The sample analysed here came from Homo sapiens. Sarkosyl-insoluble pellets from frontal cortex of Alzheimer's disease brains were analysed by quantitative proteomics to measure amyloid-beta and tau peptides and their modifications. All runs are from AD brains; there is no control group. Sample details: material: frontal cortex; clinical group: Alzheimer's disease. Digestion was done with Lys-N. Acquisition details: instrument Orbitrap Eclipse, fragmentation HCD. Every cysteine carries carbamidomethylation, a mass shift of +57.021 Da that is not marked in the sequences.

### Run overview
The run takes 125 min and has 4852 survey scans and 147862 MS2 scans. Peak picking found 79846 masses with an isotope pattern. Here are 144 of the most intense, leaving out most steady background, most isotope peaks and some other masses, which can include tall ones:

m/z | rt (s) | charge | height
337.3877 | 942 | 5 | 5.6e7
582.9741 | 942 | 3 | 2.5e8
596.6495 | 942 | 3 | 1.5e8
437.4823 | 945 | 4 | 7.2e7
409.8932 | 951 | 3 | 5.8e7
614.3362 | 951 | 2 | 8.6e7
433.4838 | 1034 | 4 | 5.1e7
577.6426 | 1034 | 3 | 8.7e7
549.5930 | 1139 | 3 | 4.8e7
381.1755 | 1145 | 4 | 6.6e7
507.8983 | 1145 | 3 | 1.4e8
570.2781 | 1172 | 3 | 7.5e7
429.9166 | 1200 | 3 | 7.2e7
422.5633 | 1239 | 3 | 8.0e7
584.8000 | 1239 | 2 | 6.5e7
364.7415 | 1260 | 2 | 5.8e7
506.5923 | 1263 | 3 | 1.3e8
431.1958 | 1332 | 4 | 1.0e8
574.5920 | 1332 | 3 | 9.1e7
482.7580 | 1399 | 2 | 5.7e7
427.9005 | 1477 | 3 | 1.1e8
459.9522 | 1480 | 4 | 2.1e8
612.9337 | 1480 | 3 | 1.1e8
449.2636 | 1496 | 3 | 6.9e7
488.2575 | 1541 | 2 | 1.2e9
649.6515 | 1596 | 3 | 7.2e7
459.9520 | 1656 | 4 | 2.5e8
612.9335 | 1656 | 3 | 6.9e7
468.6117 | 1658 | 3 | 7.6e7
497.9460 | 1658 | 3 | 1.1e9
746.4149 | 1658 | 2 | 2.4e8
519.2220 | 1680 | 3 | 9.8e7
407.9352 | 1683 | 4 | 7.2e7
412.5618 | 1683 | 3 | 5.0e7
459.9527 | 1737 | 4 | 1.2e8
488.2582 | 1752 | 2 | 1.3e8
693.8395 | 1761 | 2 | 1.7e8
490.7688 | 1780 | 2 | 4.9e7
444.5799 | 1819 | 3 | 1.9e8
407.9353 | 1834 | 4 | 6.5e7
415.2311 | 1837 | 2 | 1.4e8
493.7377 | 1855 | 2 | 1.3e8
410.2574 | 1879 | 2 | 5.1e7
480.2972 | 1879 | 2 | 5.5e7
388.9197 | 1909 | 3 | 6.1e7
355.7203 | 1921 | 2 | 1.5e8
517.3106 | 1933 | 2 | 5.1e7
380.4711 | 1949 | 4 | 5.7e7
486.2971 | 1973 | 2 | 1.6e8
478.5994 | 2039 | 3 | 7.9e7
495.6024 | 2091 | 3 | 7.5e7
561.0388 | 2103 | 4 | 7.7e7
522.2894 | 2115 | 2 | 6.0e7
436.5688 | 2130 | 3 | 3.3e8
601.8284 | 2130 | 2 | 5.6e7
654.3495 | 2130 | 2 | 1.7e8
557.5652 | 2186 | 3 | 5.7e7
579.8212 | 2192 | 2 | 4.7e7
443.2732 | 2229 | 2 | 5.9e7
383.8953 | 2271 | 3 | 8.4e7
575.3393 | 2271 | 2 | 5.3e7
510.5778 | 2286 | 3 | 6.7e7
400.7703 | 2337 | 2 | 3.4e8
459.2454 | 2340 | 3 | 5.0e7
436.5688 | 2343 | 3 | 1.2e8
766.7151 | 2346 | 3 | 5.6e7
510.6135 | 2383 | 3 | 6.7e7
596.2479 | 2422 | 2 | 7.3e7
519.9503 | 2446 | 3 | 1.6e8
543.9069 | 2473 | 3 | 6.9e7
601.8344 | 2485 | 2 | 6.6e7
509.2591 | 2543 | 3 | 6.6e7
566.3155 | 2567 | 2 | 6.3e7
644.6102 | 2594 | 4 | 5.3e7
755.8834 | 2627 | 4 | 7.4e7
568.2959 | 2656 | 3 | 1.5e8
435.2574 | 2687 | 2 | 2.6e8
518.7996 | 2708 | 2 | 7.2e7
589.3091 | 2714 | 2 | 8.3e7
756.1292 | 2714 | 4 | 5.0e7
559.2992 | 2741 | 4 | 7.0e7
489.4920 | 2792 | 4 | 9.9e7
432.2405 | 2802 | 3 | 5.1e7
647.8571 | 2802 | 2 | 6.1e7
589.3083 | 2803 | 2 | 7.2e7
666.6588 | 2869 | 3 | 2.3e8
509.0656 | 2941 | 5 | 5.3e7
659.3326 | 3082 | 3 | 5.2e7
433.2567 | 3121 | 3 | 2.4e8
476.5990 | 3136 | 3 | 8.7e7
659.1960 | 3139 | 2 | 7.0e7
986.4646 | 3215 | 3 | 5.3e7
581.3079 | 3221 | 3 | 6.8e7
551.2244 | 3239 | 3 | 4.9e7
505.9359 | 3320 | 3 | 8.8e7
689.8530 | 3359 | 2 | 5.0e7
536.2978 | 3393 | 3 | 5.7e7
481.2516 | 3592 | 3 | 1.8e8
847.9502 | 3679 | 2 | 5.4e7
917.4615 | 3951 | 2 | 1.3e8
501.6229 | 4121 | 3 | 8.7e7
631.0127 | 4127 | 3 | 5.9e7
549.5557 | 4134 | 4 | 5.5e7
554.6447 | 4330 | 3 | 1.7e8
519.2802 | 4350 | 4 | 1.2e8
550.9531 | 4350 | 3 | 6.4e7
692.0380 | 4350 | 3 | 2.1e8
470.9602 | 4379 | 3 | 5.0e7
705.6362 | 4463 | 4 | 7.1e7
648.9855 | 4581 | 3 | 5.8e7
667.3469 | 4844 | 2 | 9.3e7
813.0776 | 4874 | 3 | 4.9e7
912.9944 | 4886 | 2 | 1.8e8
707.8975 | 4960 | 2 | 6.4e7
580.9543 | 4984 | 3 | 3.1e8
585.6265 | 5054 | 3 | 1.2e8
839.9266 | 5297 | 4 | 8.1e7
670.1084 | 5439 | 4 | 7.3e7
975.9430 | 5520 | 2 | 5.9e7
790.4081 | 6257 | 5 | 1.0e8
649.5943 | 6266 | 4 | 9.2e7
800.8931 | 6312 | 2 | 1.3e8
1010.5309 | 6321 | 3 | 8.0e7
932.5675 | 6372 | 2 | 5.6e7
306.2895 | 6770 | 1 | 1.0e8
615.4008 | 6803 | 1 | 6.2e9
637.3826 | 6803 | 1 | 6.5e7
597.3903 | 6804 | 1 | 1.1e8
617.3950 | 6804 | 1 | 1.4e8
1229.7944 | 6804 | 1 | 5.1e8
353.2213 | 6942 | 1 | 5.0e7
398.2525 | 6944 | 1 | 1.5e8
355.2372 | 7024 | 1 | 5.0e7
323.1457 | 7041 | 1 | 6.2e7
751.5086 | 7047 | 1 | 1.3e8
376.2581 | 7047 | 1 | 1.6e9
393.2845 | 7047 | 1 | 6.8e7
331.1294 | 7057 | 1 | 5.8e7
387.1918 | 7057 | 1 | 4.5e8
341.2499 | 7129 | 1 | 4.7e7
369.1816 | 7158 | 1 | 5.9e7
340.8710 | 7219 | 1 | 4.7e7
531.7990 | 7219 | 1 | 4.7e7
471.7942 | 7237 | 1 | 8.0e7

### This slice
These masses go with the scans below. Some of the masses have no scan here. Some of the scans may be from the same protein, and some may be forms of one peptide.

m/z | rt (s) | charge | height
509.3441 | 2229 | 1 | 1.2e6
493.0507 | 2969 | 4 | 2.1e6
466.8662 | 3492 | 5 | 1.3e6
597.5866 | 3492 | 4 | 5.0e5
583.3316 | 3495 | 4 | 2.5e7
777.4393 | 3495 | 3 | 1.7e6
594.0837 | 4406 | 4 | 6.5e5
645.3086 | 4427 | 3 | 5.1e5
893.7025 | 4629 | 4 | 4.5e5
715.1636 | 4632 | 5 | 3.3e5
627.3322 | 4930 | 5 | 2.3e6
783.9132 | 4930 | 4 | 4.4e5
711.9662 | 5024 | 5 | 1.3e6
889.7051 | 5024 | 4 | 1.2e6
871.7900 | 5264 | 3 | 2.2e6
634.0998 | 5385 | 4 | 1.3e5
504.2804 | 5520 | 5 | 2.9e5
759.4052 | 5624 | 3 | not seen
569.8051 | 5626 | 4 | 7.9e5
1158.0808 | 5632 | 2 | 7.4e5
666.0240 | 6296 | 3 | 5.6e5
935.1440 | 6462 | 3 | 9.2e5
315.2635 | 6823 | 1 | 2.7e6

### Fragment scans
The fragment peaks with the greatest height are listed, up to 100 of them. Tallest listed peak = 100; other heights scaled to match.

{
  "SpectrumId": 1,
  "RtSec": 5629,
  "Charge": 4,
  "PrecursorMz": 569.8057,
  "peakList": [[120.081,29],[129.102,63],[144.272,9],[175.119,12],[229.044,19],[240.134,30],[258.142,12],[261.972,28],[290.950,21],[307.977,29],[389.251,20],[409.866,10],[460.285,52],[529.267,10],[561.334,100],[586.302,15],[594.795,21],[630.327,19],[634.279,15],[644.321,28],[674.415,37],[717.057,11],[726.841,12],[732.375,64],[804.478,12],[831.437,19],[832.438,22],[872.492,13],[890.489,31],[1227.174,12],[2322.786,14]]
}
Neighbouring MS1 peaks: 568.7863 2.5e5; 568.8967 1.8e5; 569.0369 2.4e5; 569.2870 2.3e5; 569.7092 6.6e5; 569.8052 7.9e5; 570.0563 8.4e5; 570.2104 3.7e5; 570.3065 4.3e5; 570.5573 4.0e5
Ions assigned:
175.119  y(1) +R
389.251  y(3) +TI
460.285  y(4) +A
561.334  y(5) +T
674.415  y(6) +L
890.489  y(8) +SE
258.142  b(2) +KE
529.267  b(9)^2
594.795  b(10)^2 +M
644.321  b(11)^2 +V
240.134  b(2)-H2O
586.302  internal PSIKC
Sequences that fit:
1) KEPSIKCVDMVVSELTATIR [near certain, 99%]

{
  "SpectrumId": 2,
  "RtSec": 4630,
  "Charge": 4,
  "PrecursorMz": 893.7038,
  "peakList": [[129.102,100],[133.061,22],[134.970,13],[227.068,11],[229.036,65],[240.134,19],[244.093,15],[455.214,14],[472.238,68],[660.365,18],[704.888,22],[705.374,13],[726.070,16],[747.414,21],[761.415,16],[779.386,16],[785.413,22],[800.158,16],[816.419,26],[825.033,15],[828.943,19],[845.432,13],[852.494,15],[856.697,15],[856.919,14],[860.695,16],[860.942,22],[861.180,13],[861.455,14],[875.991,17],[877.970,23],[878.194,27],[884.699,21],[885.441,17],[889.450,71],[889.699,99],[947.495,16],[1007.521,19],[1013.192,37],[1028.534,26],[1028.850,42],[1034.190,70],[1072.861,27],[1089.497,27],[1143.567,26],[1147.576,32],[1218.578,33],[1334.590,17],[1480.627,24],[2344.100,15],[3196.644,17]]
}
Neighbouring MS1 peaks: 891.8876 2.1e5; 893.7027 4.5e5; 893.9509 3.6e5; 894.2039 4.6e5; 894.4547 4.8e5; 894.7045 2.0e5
Ions assigned:
133.061  y(1) +N
816.419  y(7)
1089.497  y(10) +GTD
1218.578  y(11) +E
1480.627  y(13) +M(ox)D
845.432  y(23)^3
1034.190  y(28)^3
472.238  b(4)
704.888  b(13)^2
761.415  b(14)^2 +I
875.991  b(16)^2 +TK
660.365  b(18)^3 +LD
785.413  b(21)^3 +LM(ox)D
244.093  y(2)-H2O
240.134  b(2)-H2O
455.214  b(4)-NH3
889.450  p-NH3^4
889.699  p-NH3^4 13C
Sequences that fit:
1) KEVDPQGQRTIGVITKLDLM(ox)DEGTDARDVLEN [very likely, 90%]

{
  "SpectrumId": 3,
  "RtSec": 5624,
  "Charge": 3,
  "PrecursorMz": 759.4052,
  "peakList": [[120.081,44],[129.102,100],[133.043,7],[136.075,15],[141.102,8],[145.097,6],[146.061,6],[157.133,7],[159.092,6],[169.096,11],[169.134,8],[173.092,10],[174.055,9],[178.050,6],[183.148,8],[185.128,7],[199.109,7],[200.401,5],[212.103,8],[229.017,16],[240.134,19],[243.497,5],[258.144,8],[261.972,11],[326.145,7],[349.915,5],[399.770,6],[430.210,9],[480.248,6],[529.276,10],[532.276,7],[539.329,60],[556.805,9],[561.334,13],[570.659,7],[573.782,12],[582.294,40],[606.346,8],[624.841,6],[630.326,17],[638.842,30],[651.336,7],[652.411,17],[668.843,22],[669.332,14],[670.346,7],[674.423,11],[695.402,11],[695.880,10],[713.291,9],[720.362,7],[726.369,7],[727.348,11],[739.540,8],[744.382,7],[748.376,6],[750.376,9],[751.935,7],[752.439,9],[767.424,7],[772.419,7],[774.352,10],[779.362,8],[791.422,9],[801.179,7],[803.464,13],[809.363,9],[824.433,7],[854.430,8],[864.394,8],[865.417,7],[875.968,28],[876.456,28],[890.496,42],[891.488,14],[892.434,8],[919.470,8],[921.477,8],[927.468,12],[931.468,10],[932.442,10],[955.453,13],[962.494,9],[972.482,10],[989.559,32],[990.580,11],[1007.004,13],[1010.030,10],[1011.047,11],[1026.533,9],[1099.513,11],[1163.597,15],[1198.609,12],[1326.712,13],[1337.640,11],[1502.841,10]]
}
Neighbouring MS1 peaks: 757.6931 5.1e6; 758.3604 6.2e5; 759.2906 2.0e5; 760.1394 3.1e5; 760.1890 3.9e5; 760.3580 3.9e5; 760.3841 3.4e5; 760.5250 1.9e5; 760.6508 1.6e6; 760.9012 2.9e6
Same neutral mass as scan 1, at another charge and at about the same time. Recurring here: scan 1's b(2), b(9)^2, y(5), y(6) and y(8).
Ions assigned:
561.334  y(5)
674.423  y(6) +L
803.464  y(7) +E
890.496  y(8) +S
989.559  y(9) +V
1010.030  y(18)^2
258.144  b(2) +KE
529.276  b(9)^2
240.134  b(2)-H2O
169.096  b(3)-H2O^2
133.043  imm(C(cam))
Sequences that fit:
1) KEPSIKCVDMVVSELTATIR [very likely, 90%]

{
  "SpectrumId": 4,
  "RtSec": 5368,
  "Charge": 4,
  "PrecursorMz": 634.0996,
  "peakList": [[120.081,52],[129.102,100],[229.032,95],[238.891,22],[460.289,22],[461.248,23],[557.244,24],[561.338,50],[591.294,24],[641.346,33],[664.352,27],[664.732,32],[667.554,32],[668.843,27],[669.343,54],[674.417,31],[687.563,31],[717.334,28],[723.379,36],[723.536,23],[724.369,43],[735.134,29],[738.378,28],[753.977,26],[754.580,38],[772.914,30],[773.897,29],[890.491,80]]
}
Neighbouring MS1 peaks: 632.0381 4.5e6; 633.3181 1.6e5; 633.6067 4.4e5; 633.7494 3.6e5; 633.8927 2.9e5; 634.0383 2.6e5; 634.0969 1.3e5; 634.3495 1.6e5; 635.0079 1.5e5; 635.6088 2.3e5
Relative to scan 3, this peptide measures about 257.18 Da heavier. The peaks in common include scan 3's y(5), y(6) and y(8).
Ions assigned:
460.289  y(4)
561.338  y(5) +T
674.417  y(6) +L
890.491  y(8) +SE
723.379  b(12)^2
772.914  b(13)^2 +V
641.346  b(11)-NH3^2
Sequences that fit:
1) KLKEPSIKCVDM(ox)VVSELTATIR [very likely, 90%]

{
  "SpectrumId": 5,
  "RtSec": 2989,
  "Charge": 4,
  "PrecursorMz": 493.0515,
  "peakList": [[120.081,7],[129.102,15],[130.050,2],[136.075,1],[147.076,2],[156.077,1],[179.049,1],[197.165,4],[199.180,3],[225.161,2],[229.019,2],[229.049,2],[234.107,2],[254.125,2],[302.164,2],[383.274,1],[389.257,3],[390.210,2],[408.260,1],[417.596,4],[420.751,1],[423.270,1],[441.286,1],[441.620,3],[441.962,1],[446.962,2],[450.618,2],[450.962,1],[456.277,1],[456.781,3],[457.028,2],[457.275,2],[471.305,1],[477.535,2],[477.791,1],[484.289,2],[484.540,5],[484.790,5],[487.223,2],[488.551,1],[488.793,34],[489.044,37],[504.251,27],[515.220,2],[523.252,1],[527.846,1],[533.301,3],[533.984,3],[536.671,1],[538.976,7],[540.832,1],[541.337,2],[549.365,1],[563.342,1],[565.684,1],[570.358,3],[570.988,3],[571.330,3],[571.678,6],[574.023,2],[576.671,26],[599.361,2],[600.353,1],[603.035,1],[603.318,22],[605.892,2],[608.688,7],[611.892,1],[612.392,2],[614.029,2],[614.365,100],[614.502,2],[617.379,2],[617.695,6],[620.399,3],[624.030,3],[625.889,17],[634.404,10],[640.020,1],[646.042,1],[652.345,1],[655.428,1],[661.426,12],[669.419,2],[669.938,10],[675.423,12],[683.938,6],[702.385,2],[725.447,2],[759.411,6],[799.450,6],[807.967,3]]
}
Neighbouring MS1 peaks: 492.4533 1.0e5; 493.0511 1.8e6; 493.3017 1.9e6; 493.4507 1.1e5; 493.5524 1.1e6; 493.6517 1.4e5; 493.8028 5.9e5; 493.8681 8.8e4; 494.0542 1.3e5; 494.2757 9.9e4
Ions assigned:
147.076  y(1) +Q
234.107  y(2) +S
390.210  y(3) +R
504.251  y(4) +N
603.318  y(5) +V
302.164  y(5)^2
702.385  y(6) +V
759.411  y(7) +G
807.967  y(14)^2
538.976  y(14)^3
576.671  y(15)^3 +L
614.365  y(16)^3 +L
605.892  b(10)^2
634.404  b(11)^2 +G
423.270  b(11)^3
683.938  b(12)^2 +V
130.050  y(1)-NH3
487.223  y(4)-NH3
799.450  y(14)-NH3^2
225.161  b(2)-NH3
540.832  b(9)-NH3^2
625.889  b(11)-NH3^2
675.423  b(12)-NH3^2
488.551  p-H2O^4
488.793  p-NH3^4
136.075  imm(Y)
489.044  p-NH3^4 13C
Sequences that fit:
1) KLLPLRRGYIGVVNRSQ [near certain, 99%]

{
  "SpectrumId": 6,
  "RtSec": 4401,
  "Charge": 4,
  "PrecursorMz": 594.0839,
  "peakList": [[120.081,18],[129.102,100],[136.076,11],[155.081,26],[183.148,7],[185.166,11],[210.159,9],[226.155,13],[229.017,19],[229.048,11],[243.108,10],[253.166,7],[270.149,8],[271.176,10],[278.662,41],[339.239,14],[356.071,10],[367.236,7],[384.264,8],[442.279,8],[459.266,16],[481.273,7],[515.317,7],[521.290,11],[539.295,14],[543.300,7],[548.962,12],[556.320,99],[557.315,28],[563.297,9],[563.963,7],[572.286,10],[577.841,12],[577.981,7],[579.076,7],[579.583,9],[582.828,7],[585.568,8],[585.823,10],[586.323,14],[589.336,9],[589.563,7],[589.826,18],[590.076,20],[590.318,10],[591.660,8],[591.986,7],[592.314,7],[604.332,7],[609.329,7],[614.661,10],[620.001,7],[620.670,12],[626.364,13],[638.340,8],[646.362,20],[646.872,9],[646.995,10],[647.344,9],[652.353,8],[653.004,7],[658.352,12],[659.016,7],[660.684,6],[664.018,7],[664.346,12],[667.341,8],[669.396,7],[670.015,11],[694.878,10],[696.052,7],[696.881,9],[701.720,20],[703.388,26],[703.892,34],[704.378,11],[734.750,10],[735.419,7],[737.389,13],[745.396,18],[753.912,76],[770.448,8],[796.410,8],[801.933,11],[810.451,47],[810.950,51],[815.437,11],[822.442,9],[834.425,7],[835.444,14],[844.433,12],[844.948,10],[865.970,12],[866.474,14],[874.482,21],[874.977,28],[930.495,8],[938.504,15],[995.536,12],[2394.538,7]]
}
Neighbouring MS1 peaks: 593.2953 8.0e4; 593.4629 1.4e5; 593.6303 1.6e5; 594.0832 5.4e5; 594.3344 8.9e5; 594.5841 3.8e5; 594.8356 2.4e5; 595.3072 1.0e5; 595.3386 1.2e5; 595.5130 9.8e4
Ions assigned:
459.266  y(4)
556.320  y(5) +P
278.662  y(5)^2
669.396  y(6) +L
770.448  y(7) +T
521.290  y(9)^2 +RD
577.841  y(10)^2 +I
646.362  y(11)^2 +H
703.388  y(12)^2 +N
753.912  y(13)^2 +T
810.451  y(14)^2 +L
874.482  y(15)^2 +Q
938.504  y(16)^2 +Q
995.536  y(17)^2 +N
664.018  y(17)^3
701.720  y(18)^3 +L
734.750  y(19)^3 +V
271.176  b(2) +(carb)-KV
384.264  b(3) +L
626.364  b(5) +NQ
539.295  y(5)-NH3
270.149  y(5)-NH3^2
694.878  y(12)-NH3^2
745.396  y(13)-NH3^2
801.933  y(14)-NH3^2
865.970  y(15)-NH3^2
253.166  b(2)-H2O
367.236  b(3)-NH3
481.273  b(4)-NH3
609.329  b(5)-NH3
737.389  b(6)-NH3
658.352  b(11)-NH3^2
844.433  b(14)-NH3^2
589.826  p-NH3^4
155.081  internal PG
243.108  internal NQ
590.076  p-NH3^4 13C
664.346  y(17)^3 13C
703.892  y(12)^2 13C
810.950  y(14)^2 13C
866.474  y(15)-NH3^2 13C
874.977  y(15)^2 13C
Sequences that fit:
1) (carb)-KVLNQQLTNHIRDTLPGLRN [likely, 65%]
2) K(carb)VLNQQLTNHIRDTLPGLRN [long shot, 5%]
Too few site-determining ions to place the modification firmly.

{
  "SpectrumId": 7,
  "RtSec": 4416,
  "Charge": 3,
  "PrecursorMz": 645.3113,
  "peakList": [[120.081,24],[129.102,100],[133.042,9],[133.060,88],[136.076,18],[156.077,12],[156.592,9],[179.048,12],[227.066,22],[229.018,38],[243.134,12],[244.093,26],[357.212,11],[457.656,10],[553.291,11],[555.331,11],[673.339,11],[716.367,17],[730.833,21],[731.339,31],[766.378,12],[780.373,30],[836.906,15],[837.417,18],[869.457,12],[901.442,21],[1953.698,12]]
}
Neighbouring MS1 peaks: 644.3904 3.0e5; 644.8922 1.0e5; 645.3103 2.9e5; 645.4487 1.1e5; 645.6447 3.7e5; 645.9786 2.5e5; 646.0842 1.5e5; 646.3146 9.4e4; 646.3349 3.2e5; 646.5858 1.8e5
Ions assigned:
133.060  y(1) +N
357.212  b(3) +KLD
716.367  b(6) +LMD
730.833  b(13)^2
780.373  b(14)^2 +V
836.906  b(15)^2 +L
901.442  b(16)^2 +E
244.093  y(2)-H2O
731.339  b(13)^2 13C
Sequences that fit:
1) KLDLMDEGTDARDVLEN [very likely, 90%]

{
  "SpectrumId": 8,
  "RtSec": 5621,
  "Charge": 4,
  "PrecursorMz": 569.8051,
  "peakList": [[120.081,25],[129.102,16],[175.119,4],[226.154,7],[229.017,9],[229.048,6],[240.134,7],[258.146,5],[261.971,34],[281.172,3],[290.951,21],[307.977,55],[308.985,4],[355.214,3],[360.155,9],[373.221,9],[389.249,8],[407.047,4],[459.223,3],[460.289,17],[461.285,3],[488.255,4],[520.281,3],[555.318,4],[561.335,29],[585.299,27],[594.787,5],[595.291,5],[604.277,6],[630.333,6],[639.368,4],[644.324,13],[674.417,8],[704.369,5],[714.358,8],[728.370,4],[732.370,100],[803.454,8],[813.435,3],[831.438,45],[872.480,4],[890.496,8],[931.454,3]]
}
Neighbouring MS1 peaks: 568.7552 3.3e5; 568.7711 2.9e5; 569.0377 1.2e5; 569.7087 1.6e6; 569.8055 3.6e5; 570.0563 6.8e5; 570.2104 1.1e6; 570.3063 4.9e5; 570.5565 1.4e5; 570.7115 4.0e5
The same precursor as scan 1 and at about the same time. The peaks in common include that scan's b(10)^2, b(11)^2, y(1), y(3), y(4), y(5), y(6) and y(8).
Ions assigned:
175.119  y(1) +R
389.249  y(3) +TI
460.289  y(4) +A
561.335  y(5) +T
281.172  y(5)^2
674.417  y(6) +L
803.454  y(7) +E
890.496  y(8) +S
258.146  b(2) +KE
555.318  b(5) +PSI
594.787  b(10)^2
644.324  b(11)^2 +V
872.480  y(8)-H2O
240.134  b(2)-H2O
728.370  b(13)-H2O^2
595.291  b(10)^2 13C
Sequences that fit:
1) KEPSIKCVDMVVSELTATIR [near certain, 99%]

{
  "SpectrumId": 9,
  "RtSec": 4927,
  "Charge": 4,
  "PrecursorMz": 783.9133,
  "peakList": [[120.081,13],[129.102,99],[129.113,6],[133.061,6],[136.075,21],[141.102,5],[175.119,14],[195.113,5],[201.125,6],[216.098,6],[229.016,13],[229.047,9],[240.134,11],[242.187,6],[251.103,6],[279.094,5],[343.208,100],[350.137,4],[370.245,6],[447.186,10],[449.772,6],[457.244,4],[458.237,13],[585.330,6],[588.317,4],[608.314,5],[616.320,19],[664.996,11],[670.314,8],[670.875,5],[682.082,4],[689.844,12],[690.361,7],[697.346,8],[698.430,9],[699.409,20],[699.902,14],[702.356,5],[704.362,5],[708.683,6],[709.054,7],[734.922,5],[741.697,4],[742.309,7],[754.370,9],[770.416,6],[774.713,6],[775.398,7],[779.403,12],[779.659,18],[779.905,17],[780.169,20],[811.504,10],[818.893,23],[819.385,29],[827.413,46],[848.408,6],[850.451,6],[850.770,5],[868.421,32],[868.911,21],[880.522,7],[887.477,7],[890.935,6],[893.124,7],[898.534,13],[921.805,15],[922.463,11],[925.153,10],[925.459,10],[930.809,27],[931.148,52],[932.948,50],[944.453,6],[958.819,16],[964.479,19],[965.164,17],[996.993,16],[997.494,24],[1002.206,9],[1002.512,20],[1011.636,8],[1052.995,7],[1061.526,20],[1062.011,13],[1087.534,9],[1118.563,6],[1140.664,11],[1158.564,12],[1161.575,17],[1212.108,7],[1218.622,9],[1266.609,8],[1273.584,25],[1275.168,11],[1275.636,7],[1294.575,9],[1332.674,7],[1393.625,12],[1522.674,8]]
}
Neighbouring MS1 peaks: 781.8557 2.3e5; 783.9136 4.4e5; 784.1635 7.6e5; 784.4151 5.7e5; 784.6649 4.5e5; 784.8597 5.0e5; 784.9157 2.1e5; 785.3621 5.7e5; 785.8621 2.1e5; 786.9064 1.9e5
Ions assigned:
175.119  y(1) +R
343.208  y(3) +PA
458.237  y(4) +D
670.314  y(6) +PD
1087.534  y(9) +NFR
608.314  y(10)^2 +K
689.844  y(11)^2 +Y
754.370  y(12)^2 +E
818.893  y(13)^2 +E
868.421  y(14)^2 +V
932.948  y(15)^2 +E
996.993  y(16)^2 +K
664.996  y(16)^3
1061.526  y(17)^2 +E
1161.575  y(19)^2 +SI
774.713  y(19)^3
921.805  y(23)^3
964.479  y(24)^3 +Q
242.187  b(2) +KL
370.245  b(3) +Q
585.330  b(5) +SQ
698.430  b(6) +L
811.504  b(7) +L
898.534  b(8) +S
449.772  b(8)^2
1011.636  b(9) +I
1140.664  b(10) +E
699.409  b(12)^2 +KE
930.809  b(23)^3
1052.995  y(17)-NH3^2
880.522  b(8)-H2O
779.403  p-H2O^4
779.659  p-NH3^4
201.125  internal LS
216.098  internal QS
457.244  internal LQSQ
120.081  imm(F)
129.113  imm(R)
136.075  imm(Y)
779.905  p-NH3^4 13C
931.148  b(23)^3 13C
997.494  y(16)^2 13C
Sequences that fit:
1) KLQSQLLSIEKEVEEYKNFRPDDPAR [near certain, 99%]

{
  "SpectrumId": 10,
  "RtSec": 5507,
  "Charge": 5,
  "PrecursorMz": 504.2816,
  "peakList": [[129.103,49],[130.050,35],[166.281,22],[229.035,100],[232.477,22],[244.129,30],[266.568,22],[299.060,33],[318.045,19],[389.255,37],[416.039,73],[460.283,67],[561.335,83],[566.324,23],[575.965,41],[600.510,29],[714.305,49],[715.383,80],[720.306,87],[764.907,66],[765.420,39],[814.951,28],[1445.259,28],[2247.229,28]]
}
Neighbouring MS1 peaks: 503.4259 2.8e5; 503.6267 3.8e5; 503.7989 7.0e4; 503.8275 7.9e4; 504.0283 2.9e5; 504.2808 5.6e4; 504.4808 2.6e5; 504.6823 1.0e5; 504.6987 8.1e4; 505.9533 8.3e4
Against scan 4, the neutral mass is about 16.00 Da lighter. The peaks in common include scan 4's y(4) and y(5). Shifted by that mass, divided by the ion's charge: that scan's b(12)^2 to 715.383, b(13)^2 to 764.907.
Ions assigned:
389.255  y(3) +TIR
460.283  y(4) +A
561.335  y(5) +T
715.383  b(12)^2
764.907  b(13)^2 +V
Sequences that fit:
1) KLKEPSIKCVDMVVSELTATIR [toss-up, 60%]

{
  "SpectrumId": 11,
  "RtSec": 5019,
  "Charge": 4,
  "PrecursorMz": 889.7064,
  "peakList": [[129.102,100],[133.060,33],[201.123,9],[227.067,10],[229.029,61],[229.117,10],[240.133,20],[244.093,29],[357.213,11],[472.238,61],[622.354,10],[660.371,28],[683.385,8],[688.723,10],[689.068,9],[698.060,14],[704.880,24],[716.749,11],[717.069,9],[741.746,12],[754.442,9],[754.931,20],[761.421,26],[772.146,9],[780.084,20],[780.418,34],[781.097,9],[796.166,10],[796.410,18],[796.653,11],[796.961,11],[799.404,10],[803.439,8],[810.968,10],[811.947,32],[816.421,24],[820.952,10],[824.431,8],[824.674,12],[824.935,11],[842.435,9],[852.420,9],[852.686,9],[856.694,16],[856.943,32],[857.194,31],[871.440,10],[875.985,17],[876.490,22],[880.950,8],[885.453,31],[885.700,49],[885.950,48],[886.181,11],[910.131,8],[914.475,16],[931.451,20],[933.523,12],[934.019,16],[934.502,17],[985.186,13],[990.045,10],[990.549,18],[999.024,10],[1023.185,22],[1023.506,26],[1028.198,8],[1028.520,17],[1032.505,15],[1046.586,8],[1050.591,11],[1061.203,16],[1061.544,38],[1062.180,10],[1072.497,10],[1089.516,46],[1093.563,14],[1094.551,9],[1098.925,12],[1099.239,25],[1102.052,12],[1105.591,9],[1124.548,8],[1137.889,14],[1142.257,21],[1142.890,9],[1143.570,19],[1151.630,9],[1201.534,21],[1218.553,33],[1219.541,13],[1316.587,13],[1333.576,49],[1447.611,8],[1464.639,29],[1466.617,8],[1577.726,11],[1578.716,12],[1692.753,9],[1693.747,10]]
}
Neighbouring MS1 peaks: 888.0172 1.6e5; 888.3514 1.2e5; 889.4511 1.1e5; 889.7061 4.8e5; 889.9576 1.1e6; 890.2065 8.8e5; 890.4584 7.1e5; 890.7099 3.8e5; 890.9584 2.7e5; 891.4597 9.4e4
Relative to scan 2, this peptide measures about 15.99 Da lighter. The peaks in common include scan 2's b(13)^2, b(14)^2, b(16)^2, b(18)^3, y(1), y(7), y(10) and y(11). Moved by the same mass, divided by the ion's charge: scan 2's b(21)^3 to 780.084, y(13) to 1464.639.
Ions assigned:
133.060  y(1) +N
816.421  y(7)
931.451  y(8) +D
1032.505  y(9) +T
1089.516  y(10) +G
1218.553  y(11) +E
1333.576  y(12) +D
1464.639  y(13) +M
1577.726  y(14) +L
1692.753  y(15) +D
357.213  b(3) +KEV
472.238  b(4) +D
704.880  b(13)^2
761.421  b(14)^2 +I
811.947  b(15)^2 +T
875.985  b(16)^2 +K
990.045  b(18)^2 +LD
660.371  b(18)^3
1046.586  b(19)^2 +L
698.060  b(19)^3
741.746  b(20)^3 +M
780.084  b(21)^3 +D
1028.198  b(28)^3
1061.203  b(29)^3 +V
1098.925  b(30)^3 +L
244.093  y(2)-H2O
799.404  y(7)-NH3
1072.497  y(10)-NH3
1201.534  y(11)-NH3
1447.611  y(13)-NH3
1143.570  y(21)-H2O^2
240.133  b(2)-H2O
803.439  b(15)-NH3^2
885.453  p-NH3^4
780.418  b(21)^3 13C
876.490  b(16)^2 13C
885.700  p-NH3^4 13C
885.950  p-NH3^4 13C2
990.549  b(18)^2 13C
1061.544  b(29)^3 13C
1578.716  y(14) 13C
1693.747  y(15) 13C
Sequences that fit:
1) KEVDPQGQRTIGVITKLDLMDEGTDARDVLEN [near certain, 99%]

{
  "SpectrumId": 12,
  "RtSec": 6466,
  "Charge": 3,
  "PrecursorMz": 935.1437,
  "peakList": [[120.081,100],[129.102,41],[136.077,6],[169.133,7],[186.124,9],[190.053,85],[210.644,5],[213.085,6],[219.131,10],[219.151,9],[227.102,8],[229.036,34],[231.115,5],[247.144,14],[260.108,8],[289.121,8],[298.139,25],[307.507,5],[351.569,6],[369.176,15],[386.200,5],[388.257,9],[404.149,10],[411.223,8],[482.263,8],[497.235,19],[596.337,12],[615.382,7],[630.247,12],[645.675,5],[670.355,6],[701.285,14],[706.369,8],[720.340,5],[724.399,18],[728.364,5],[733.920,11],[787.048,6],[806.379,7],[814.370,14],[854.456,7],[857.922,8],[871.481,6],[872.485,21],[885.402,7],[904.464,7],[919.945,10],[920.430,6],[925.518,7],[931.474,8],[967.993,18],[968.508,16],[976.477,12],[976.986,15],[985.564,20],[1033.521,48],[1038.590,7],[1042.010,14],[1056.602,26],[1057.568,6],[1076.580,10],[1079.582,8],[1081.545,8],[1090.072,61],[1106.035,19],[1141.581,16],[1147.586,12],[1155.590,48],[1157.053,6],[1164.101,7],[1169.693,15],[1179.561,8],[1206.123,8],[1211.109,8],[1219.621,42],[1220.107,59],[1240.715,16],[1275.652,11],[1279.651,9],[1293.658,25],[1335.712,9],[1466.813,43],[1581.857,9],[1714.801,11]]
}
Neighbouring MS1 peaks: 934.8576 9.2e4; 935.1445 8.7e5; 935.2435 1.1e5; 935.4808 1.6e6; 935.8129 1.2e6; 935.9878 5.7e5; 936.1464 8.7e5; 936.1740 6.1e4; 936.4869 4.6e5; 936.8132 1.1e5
Ions assigned:
219.131  y(2) +VT
596.337  b(6)
724.399  b(7) +Q
411.223  b(8)^2 +P
1033.521  b(10) +PD
1275.652  b(12) +IE
967.993  b(17)^2
1090.072  b(19)^2 +ML
1155.590  b(20)^2 +M
1219.621  b(21)^2 +Q
1081.545  b(19)-NH3^2
1211.109  b(21)-NH3^2
369.176  internal PVGD
497.235  internal PVGDQ
120.081  imm(F)
Sequences that fit:
1) KVPVGDQPPDIEFQIRDMLMQFVT [very likely, 90%]

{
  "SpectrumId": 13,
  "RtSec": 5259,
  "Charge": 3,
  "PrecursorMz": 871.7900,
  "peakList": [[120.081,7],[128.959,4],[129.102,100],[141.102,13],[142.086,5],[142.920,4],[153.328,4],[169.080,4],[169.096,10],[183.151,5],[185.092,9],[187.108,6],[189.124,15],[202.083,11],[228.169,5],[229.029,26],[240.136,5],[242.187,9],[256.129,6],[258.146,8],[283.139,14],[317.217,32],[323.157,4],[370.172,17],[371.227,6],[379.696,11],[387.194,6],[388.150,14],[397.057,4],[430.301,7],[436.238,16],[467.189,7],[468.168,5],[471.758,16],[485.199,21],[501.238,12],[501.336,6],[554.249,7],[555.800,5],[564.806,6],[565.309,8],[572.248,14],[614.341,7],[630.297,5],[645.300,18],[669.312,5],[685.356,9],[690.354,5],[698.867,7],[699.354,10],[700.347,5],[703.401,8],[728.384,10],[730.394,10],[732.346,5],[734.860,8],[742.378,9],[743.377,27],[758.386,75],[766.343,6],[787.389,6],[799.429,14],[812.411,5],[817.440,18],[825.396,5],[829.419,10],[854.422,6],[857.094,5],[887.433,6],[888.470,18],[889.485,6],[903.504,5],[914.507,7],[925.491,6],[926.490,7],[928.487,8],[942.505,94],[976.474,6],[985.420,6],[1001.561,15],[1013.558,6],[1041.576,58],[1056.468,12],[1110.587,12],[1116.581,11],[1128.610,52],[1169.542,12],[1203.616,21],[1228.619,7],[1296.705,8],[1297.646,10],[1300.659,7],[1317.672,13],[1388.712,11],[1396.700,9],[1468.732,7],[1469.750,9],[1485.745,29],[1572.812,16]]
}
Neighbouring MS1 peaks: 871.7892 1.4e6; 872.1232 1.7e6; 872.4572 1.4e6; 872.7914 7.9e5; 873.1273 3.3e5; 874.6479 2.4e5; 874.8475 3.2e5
Ions assigned:
189.124  y(2) +VA
317.217  y(3) +K
430.301  y(4) +L
501.336  y(5) +A
703.401  y(7) +SD
817.440  y(8) +N
888.470  y(9) +A
1001.561  y(10) +L
1116.581  y(11) +D
1203.616  y(12) +S
1317.672  y(13) +N
1388.712  y(14) +A
1485.745  y(15) +P
743.377  y(15)^2
1572.812  y(16) +S
928.487  y(19)^2 +LAV
258.146  b(2) +KE
645.300  b(5) +NCL
323.157  b(5)^2
758.386  b(6) +I
379.696  b(6)^2
436.238  b(7)^2 +L
942.505  b(8) +A
471.758  b(8)^2
1041.576  b(9) +V
1128.610  b(10) +S
564.806  b(10)^2
1296.705  b(12) +PA
799.429  y(8)-H2O
1300.659  y(13)-NH3
1468.732  y(15)-NH3
734.860  y(15)-NH3^2
240.136  b(2)-H2O
925.491  b(8)-NH3
1110.587  b(10)-H2O
555.800  b(10)-H2O^2
730.394  a(6)
914.507  a(8)
141.102  internal PA-CO
169.096  internal PA
185.092  internal SP
187.108  internal VS
202.083  internal NS
228.169  internal KV
242.187  internal LK
256.129  internal SPA
283.139  internal PAN
370.172  internal SPAN
371.227  internal LAVS
485.199  internal PANSD
565.309  b(10)^2 13C
926.490  b(8)-NH3 13C
Sequences that fit:
1) KENCLILAVSPANSDLANSDALKVA [near certain, 99%]

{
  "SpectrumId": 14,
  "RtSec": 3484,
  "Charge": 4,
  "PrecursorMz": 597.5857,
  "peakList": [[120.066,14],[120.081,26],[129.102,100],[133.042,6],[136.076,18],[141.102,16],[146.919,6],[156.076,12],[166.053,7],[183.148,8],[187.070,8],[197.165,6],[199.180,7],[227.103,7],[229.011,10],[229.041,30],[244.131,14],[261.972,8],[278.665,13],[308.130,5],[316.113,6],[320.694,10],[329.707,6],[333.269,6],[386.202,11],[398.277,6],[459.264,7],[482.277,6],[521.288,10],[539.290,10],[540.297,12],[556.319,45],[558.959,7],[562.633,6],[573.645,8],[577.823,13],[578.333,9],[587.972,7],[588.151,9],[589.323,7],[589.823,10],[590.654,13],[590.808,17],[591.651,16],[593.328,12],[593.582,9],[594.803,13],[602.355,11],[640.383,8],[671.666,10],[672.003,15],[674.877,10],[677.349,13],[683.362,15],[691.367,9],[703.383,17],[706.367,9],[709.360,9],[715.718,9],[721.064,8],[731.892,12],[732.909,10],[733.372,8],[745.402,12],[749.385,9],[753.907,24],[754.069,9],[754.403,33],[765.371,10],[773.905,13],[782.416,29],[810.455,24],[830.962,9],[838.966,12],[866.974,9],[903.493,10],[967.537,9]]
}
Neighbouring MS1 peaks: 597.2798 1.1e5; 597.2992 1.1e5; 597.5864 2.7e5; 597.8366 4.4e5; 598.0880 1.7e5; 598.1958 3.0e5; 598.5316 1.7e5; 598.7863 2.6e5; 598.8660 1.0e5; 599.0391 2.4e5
Ions assigned: none
Sequences that fit: unknown

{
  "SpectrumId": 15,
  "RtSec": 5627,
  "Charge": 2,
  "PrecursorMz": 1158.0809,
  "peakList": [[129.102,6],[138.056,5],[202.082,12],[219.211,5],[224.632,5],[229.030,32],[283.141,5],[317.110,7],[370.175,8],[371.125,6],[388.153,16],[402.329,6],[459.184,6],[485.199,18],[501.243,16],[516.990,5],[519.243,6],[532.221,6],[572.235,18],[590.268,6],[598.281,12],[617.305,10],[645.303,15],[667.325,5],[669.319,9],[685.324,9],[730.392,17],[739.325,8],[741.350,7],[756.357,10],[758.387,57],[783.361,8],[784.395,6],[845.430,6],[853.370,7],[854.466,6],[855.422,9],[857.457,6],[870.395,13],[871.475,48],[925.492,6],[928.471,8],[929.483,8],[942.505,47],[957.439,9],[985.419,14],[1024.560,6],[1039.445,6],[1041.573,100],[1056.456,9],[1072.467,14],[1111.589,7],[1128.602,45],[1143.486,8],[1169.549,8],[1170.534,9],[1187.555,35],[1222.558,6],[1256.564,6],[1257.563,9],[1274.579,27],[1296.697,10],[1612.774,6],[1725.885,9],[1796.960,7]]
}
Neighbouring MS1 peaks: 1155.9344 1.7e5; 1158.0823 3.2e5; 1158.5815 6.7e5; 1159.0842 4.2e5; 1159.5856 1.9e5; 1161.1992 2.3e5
Relative to scan 13, the neutral mass is about 298.20 Da lighter. Recurring here: that scan's b(5), b(6), b(8), b(9), b(10) and b(12). Moved by the same mass: that scan's y(8) to 519.243 (y(5) here), y(9) to 590.268 (y(6) here), y(15) to 1187.555 (y(12) here).
Ions assigned:
519.243  y(5)
590.268  y(6) +A
1187.555  y(12)
1274.579  y(13) +S
532.221  b(4)
645.303  b(5) +L
758.387  b(6) +I
871.475  b(7) +L
942.505  b(8) +A
1041.573  b(9) +V
1128.602  b(10) +S
1296.697  b(12) +PA
1612.774  b(15) +NSD
1725.885  b(16) +L
1169.549  y(12)-H2O
1170.534  y(12)-NH3
1256.564  y(13)-H2O
1257.563  y(13)-NH3
741.350  b(6)-NH3
925.492  b(8)-NH3
1024.560  b(9)-NH3
1111.589  b(10)-NH3
617.305  a(5)
730.392  a(6)
202.082  internal NS
283.141  internal PAN
317.110  internal NSD
485.199  internal PANSD
598.281  internal PANSDL
Sequences that fit:
1) KENCLILAVSPANSDLANSDAL [near certain, 99%]

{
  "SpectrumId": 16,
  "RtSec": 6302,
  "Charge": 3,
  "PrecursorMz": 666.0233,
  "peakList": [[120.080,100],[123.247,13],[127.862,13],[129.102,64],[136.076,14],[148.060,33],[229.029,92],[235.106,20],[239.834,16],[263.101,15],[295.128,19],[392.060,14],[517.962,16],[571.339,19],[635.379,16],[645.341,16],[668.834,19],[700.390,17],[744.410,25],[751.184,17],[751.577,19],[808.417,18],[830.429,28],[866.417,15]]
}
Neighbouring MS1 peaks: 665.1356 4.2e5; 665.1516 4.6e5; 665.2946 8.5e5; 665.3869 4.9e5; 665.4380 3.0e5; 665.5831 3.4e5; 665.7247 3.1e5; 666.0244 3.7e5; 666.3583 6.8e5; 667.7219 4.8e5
Ions assigned:
148.060  y(1) +E
295.128  y(2) +F
571.339  b(10)^2
635.379  b(11)^2 +Q
744.410  b(13)^2 +FA
700.390  b(12)-NH3^2
120.080  imm(F)
Sequences that fit:
1) KTKALLQMVQQFAVDFE [very likely, 90%]

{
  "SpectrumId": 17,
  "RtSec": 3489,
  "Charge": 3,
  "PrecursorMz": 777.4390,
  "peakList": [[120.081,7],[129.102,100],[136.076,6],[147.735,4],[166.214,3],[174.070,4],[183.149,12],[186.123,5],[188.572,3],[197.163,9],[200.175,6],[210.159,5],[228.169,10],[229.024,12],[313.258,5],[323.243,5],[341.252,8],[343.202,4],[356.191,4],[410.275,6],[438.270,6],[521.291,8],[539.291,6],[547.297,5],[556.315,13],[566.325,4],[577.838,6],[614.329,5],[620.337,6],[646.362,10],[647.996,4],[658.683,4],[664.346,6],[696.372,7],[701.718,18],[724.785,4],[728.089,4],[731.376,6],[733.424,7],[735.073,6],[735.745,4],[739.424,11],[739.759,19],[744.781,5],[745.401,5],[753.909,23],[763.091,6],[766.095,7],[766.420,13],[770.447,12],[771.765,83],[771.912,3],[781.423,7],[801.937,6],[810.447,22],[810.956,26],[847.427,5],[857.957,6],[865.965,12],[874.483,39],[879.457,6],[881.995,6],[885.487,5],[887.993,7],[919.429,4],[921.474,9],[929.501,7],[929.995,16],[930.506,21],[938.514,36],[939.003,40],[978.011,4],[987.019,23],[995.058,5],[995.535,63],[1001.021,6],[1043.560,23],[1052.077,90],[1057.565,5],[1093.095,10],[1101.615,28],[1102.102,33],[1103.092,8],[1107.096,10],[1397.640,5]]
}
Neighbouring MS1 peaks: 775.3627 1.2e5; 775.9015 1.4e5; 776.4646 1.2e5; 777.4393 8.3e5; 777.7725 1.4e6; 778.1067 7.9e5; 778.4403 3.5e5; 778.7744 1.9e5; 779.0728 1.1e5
Ions assigned:
556.315  y(5)
770.447  y(7) +TL
885.487  y(8) +D
521.291  y(9)^2 +R
577.838  y(10)^2 +I
646.362  y(11)^2 +H
753.909  y(13)^2 +TN
810.447  y(14)^2 +L
874.483  y(15)^2 +Q
938.514  y(16)^2 +Q
995.535  y(17)^2 +N
1052.077  y(18)^2 +L
701.718  y(18)^3
1101.615  y(19)^2 +V
228.169  b(2) +KV
341.252  b(3) +L
887.993  b(15)^2
539.291  y(5)-NH3
745.401  y(13)-NH3^2
801.937  y(14)-NH3^2
865.965  y(15)-NH3^2
929.501  y(16)-H2O^2
929.995  y(16)-NH3^2
987.019  y(17)-NH3^2
1043.560  y(18)-NH3^2
1093.095  y(19)-NH3^2
210.159  b(2)-H2O
323.243  b(3)-H2O
438.270  b(4)-NH3
566.325  b(5)-NH3
200.175  a(2)
313.258  a(3)
771.765  p-NH3^3
356.191  internal LNQ
Sequences that fit:
1) KVLNQQLTNHIRDTLPGLRN [near certain, 99%]

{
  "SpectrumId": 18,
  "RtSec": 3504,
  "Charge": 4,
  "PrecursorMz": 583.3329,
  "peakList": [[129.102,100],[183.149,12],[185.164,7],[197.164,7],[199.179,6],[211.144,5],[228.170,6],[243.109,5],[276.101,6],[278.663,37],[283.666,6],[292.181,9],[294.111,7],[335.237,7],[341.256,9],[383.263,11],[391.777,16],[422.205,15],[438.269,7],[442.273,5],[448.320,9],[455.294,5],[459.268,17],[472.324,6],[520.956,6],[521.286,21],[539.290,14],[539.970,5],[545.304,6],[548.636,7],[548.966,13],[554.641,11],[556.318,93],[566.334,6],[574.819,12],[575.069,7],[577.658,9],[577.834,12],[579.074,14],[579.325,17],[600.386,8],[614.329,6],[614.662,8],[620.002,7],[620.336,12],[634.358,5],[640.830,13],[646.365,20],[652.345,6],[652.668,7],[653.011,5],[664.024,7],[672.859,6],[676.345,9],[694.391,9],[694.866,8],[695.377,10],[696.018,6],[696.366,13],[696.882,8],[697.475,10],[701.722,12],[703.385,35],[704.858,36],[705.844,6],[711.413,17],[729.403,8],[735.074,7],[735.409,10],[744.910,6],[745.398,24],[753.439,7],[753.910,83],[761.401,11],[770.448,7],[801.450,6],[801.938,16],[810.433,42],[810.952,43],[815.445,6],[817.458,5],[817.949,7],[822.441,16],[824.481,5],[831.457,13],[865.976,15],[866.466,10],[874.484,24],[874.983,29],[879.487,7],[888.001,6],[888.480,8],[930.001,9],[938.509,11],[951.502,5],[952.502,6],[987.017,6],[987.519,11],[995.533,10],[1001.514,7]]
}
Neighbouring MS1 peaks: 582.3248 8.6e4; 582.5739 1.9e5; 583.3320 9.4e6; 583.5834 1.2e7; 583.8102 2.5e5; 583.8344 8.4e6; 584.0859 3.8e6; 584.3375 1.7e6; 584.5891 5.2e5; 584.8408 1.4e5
The same neutral mass as scan 17, in a different charge state and at about the same time. The peaks in common include scan 17's y(7), y(10)^2, y(11)^2, y(13)^2, y(15)^2, y(16)^2, y(17)^2 and y(18)^3.
Ions assigned:
459.268  y(4)
556.318  y(5) +P
278.663  y(5)^2
770.448  y(7) +TL
577.834  y(10)^2 +IRD
646.365  y(11)^2 +H
703.385  y(12)^2 +N
753.910  y(13)^2 +T
874.484  y(15)^2 +QL
938.509  y(16)^2 +Q
995.533  y(17)^2 +N
664.024  y(17)^3
701.722  y(18)^3 +L
228.170  b(2) +KV
341.256  b(3) +L
455.294  b(4) +N
292.181  b(5)^2 +Q
711.413  b(6) +Q
520.956  b(13)^3
831.457  b(14)^2 +T
554.641  b(14)^3
888.001  b(15)^2 +L
539.290  y(5)-NH3
694.866  y(12)-NH3^2
744.910  y(13)-H2O^2
745.398  y(13)-NH3^2
801.450  y(14)-H2O^2
801.938  y(14)-NH3^2
865.976  y(15)-NH3^2
930.001  y(16)-NH3^2
987.017  y(17)-NH3^2
211.144  b(2)-NH3
438.269  b(4)-NH3
566.334  b(5)-NH3
283.666  b(5)-NH3^2
694.391  b(6)-NH3
822.441  b(14)-H2O^2
879.487  b(15)-NH3^2
579.074  p-NH3^4
243.109  internal NQ
579.325  p-NH3^4 13C
874.983  y(15)^2 13C
987.519  y(17)-NH3^2 13C
Sequences that fit:
1) KVLNQQLTNHIRDTLPGLRN [near certain, 99%]

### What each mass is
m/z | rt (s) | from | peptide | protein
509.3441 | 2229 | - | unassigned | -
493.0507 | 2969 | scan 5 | KLLPLRRGYIGVVNRSQ | DNM1 (or a close relative)
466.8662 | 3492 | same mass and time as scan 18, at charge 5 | KVLNQQLTNHIRDTLPGLRN | DNM1
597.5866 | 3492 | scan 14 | unassigned | -
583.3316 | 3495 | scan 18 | KVLNQQLTNHIRDTLPGLRN | DNM1
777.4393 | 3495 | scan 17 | KVLNQQLTNHIRDTLPGLRN | DNM1
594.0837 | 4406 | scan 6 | (carb)-KVLNQQLTNHIRDTLPGLRN (uncertain) | DNM1, if the peptide is right
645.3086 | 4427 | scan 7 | KLDLMDEGTDARDVLEN | DNM1 (or a close relative)
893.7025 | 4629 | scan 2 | KEVDPQGQRTIGVITKLDLM(ox)DEGTDARDVLEN | DNM1
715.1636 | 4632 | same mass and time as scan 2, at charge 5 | KEVDPQGQRTIGVITKLDLM(ox)DEGTDARDVLEN | DNM1
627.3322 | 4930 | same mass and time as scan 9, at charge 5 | KLQSQLLSIEKEVEEYKNFRPDDPAR | DNM1
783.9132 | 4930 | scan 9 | KLQSQLLSIEKEVEEYKNFRPDDPAR | DNM1
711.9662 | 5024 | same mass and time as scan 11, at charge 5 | KEVDPQGQRTIGVITKLDLMDEGTDARDVLEN | DNM1
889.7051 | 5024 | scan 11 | KEVDPQGQRTIGVITKLDLMDEGTDARDVLEN | DNM1
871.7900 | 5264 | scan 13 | KENCLILAVSPANSDLANSDALKVA | DNM1
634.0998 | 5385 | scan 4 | KLKEPSIKCVDM(ox)VVSELTATIR | a variant or close relative of DNM1
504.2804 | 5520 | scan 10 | KLKEPSIKCVDMVVSELTATIR (uncertain) | a variant or close relative of DNM1, if the peptide is right
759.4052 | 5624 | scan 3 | KEPSIKCVDMVVSELTATIR | a variant or close relative of DNM1
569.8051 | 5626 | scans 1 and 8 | KEPSIKCVDMVVSELTATIR | a variant or close relative of DNM1
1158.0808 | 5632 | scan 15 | KENCLILAVSPANSDLANSDAL | DNM1
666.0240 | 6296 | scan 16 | KTKALLQMVQQFAVDFE | DNM1 (or a close relative)
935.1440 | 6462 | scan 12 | KVPVGDQPPDIEFQIRDMLMQFVT | DNM1
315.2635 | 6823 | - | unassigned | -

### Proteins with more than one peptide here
- Scans 1, 2, 3, 4, 5, 7, 8, 9, 11, 12, 13, 15, 16, 17 and 18: 11 peptides of Dynamin-1 (DNM1, Q05193) or of its close relatives. Scans 6 and 10 may belong here too.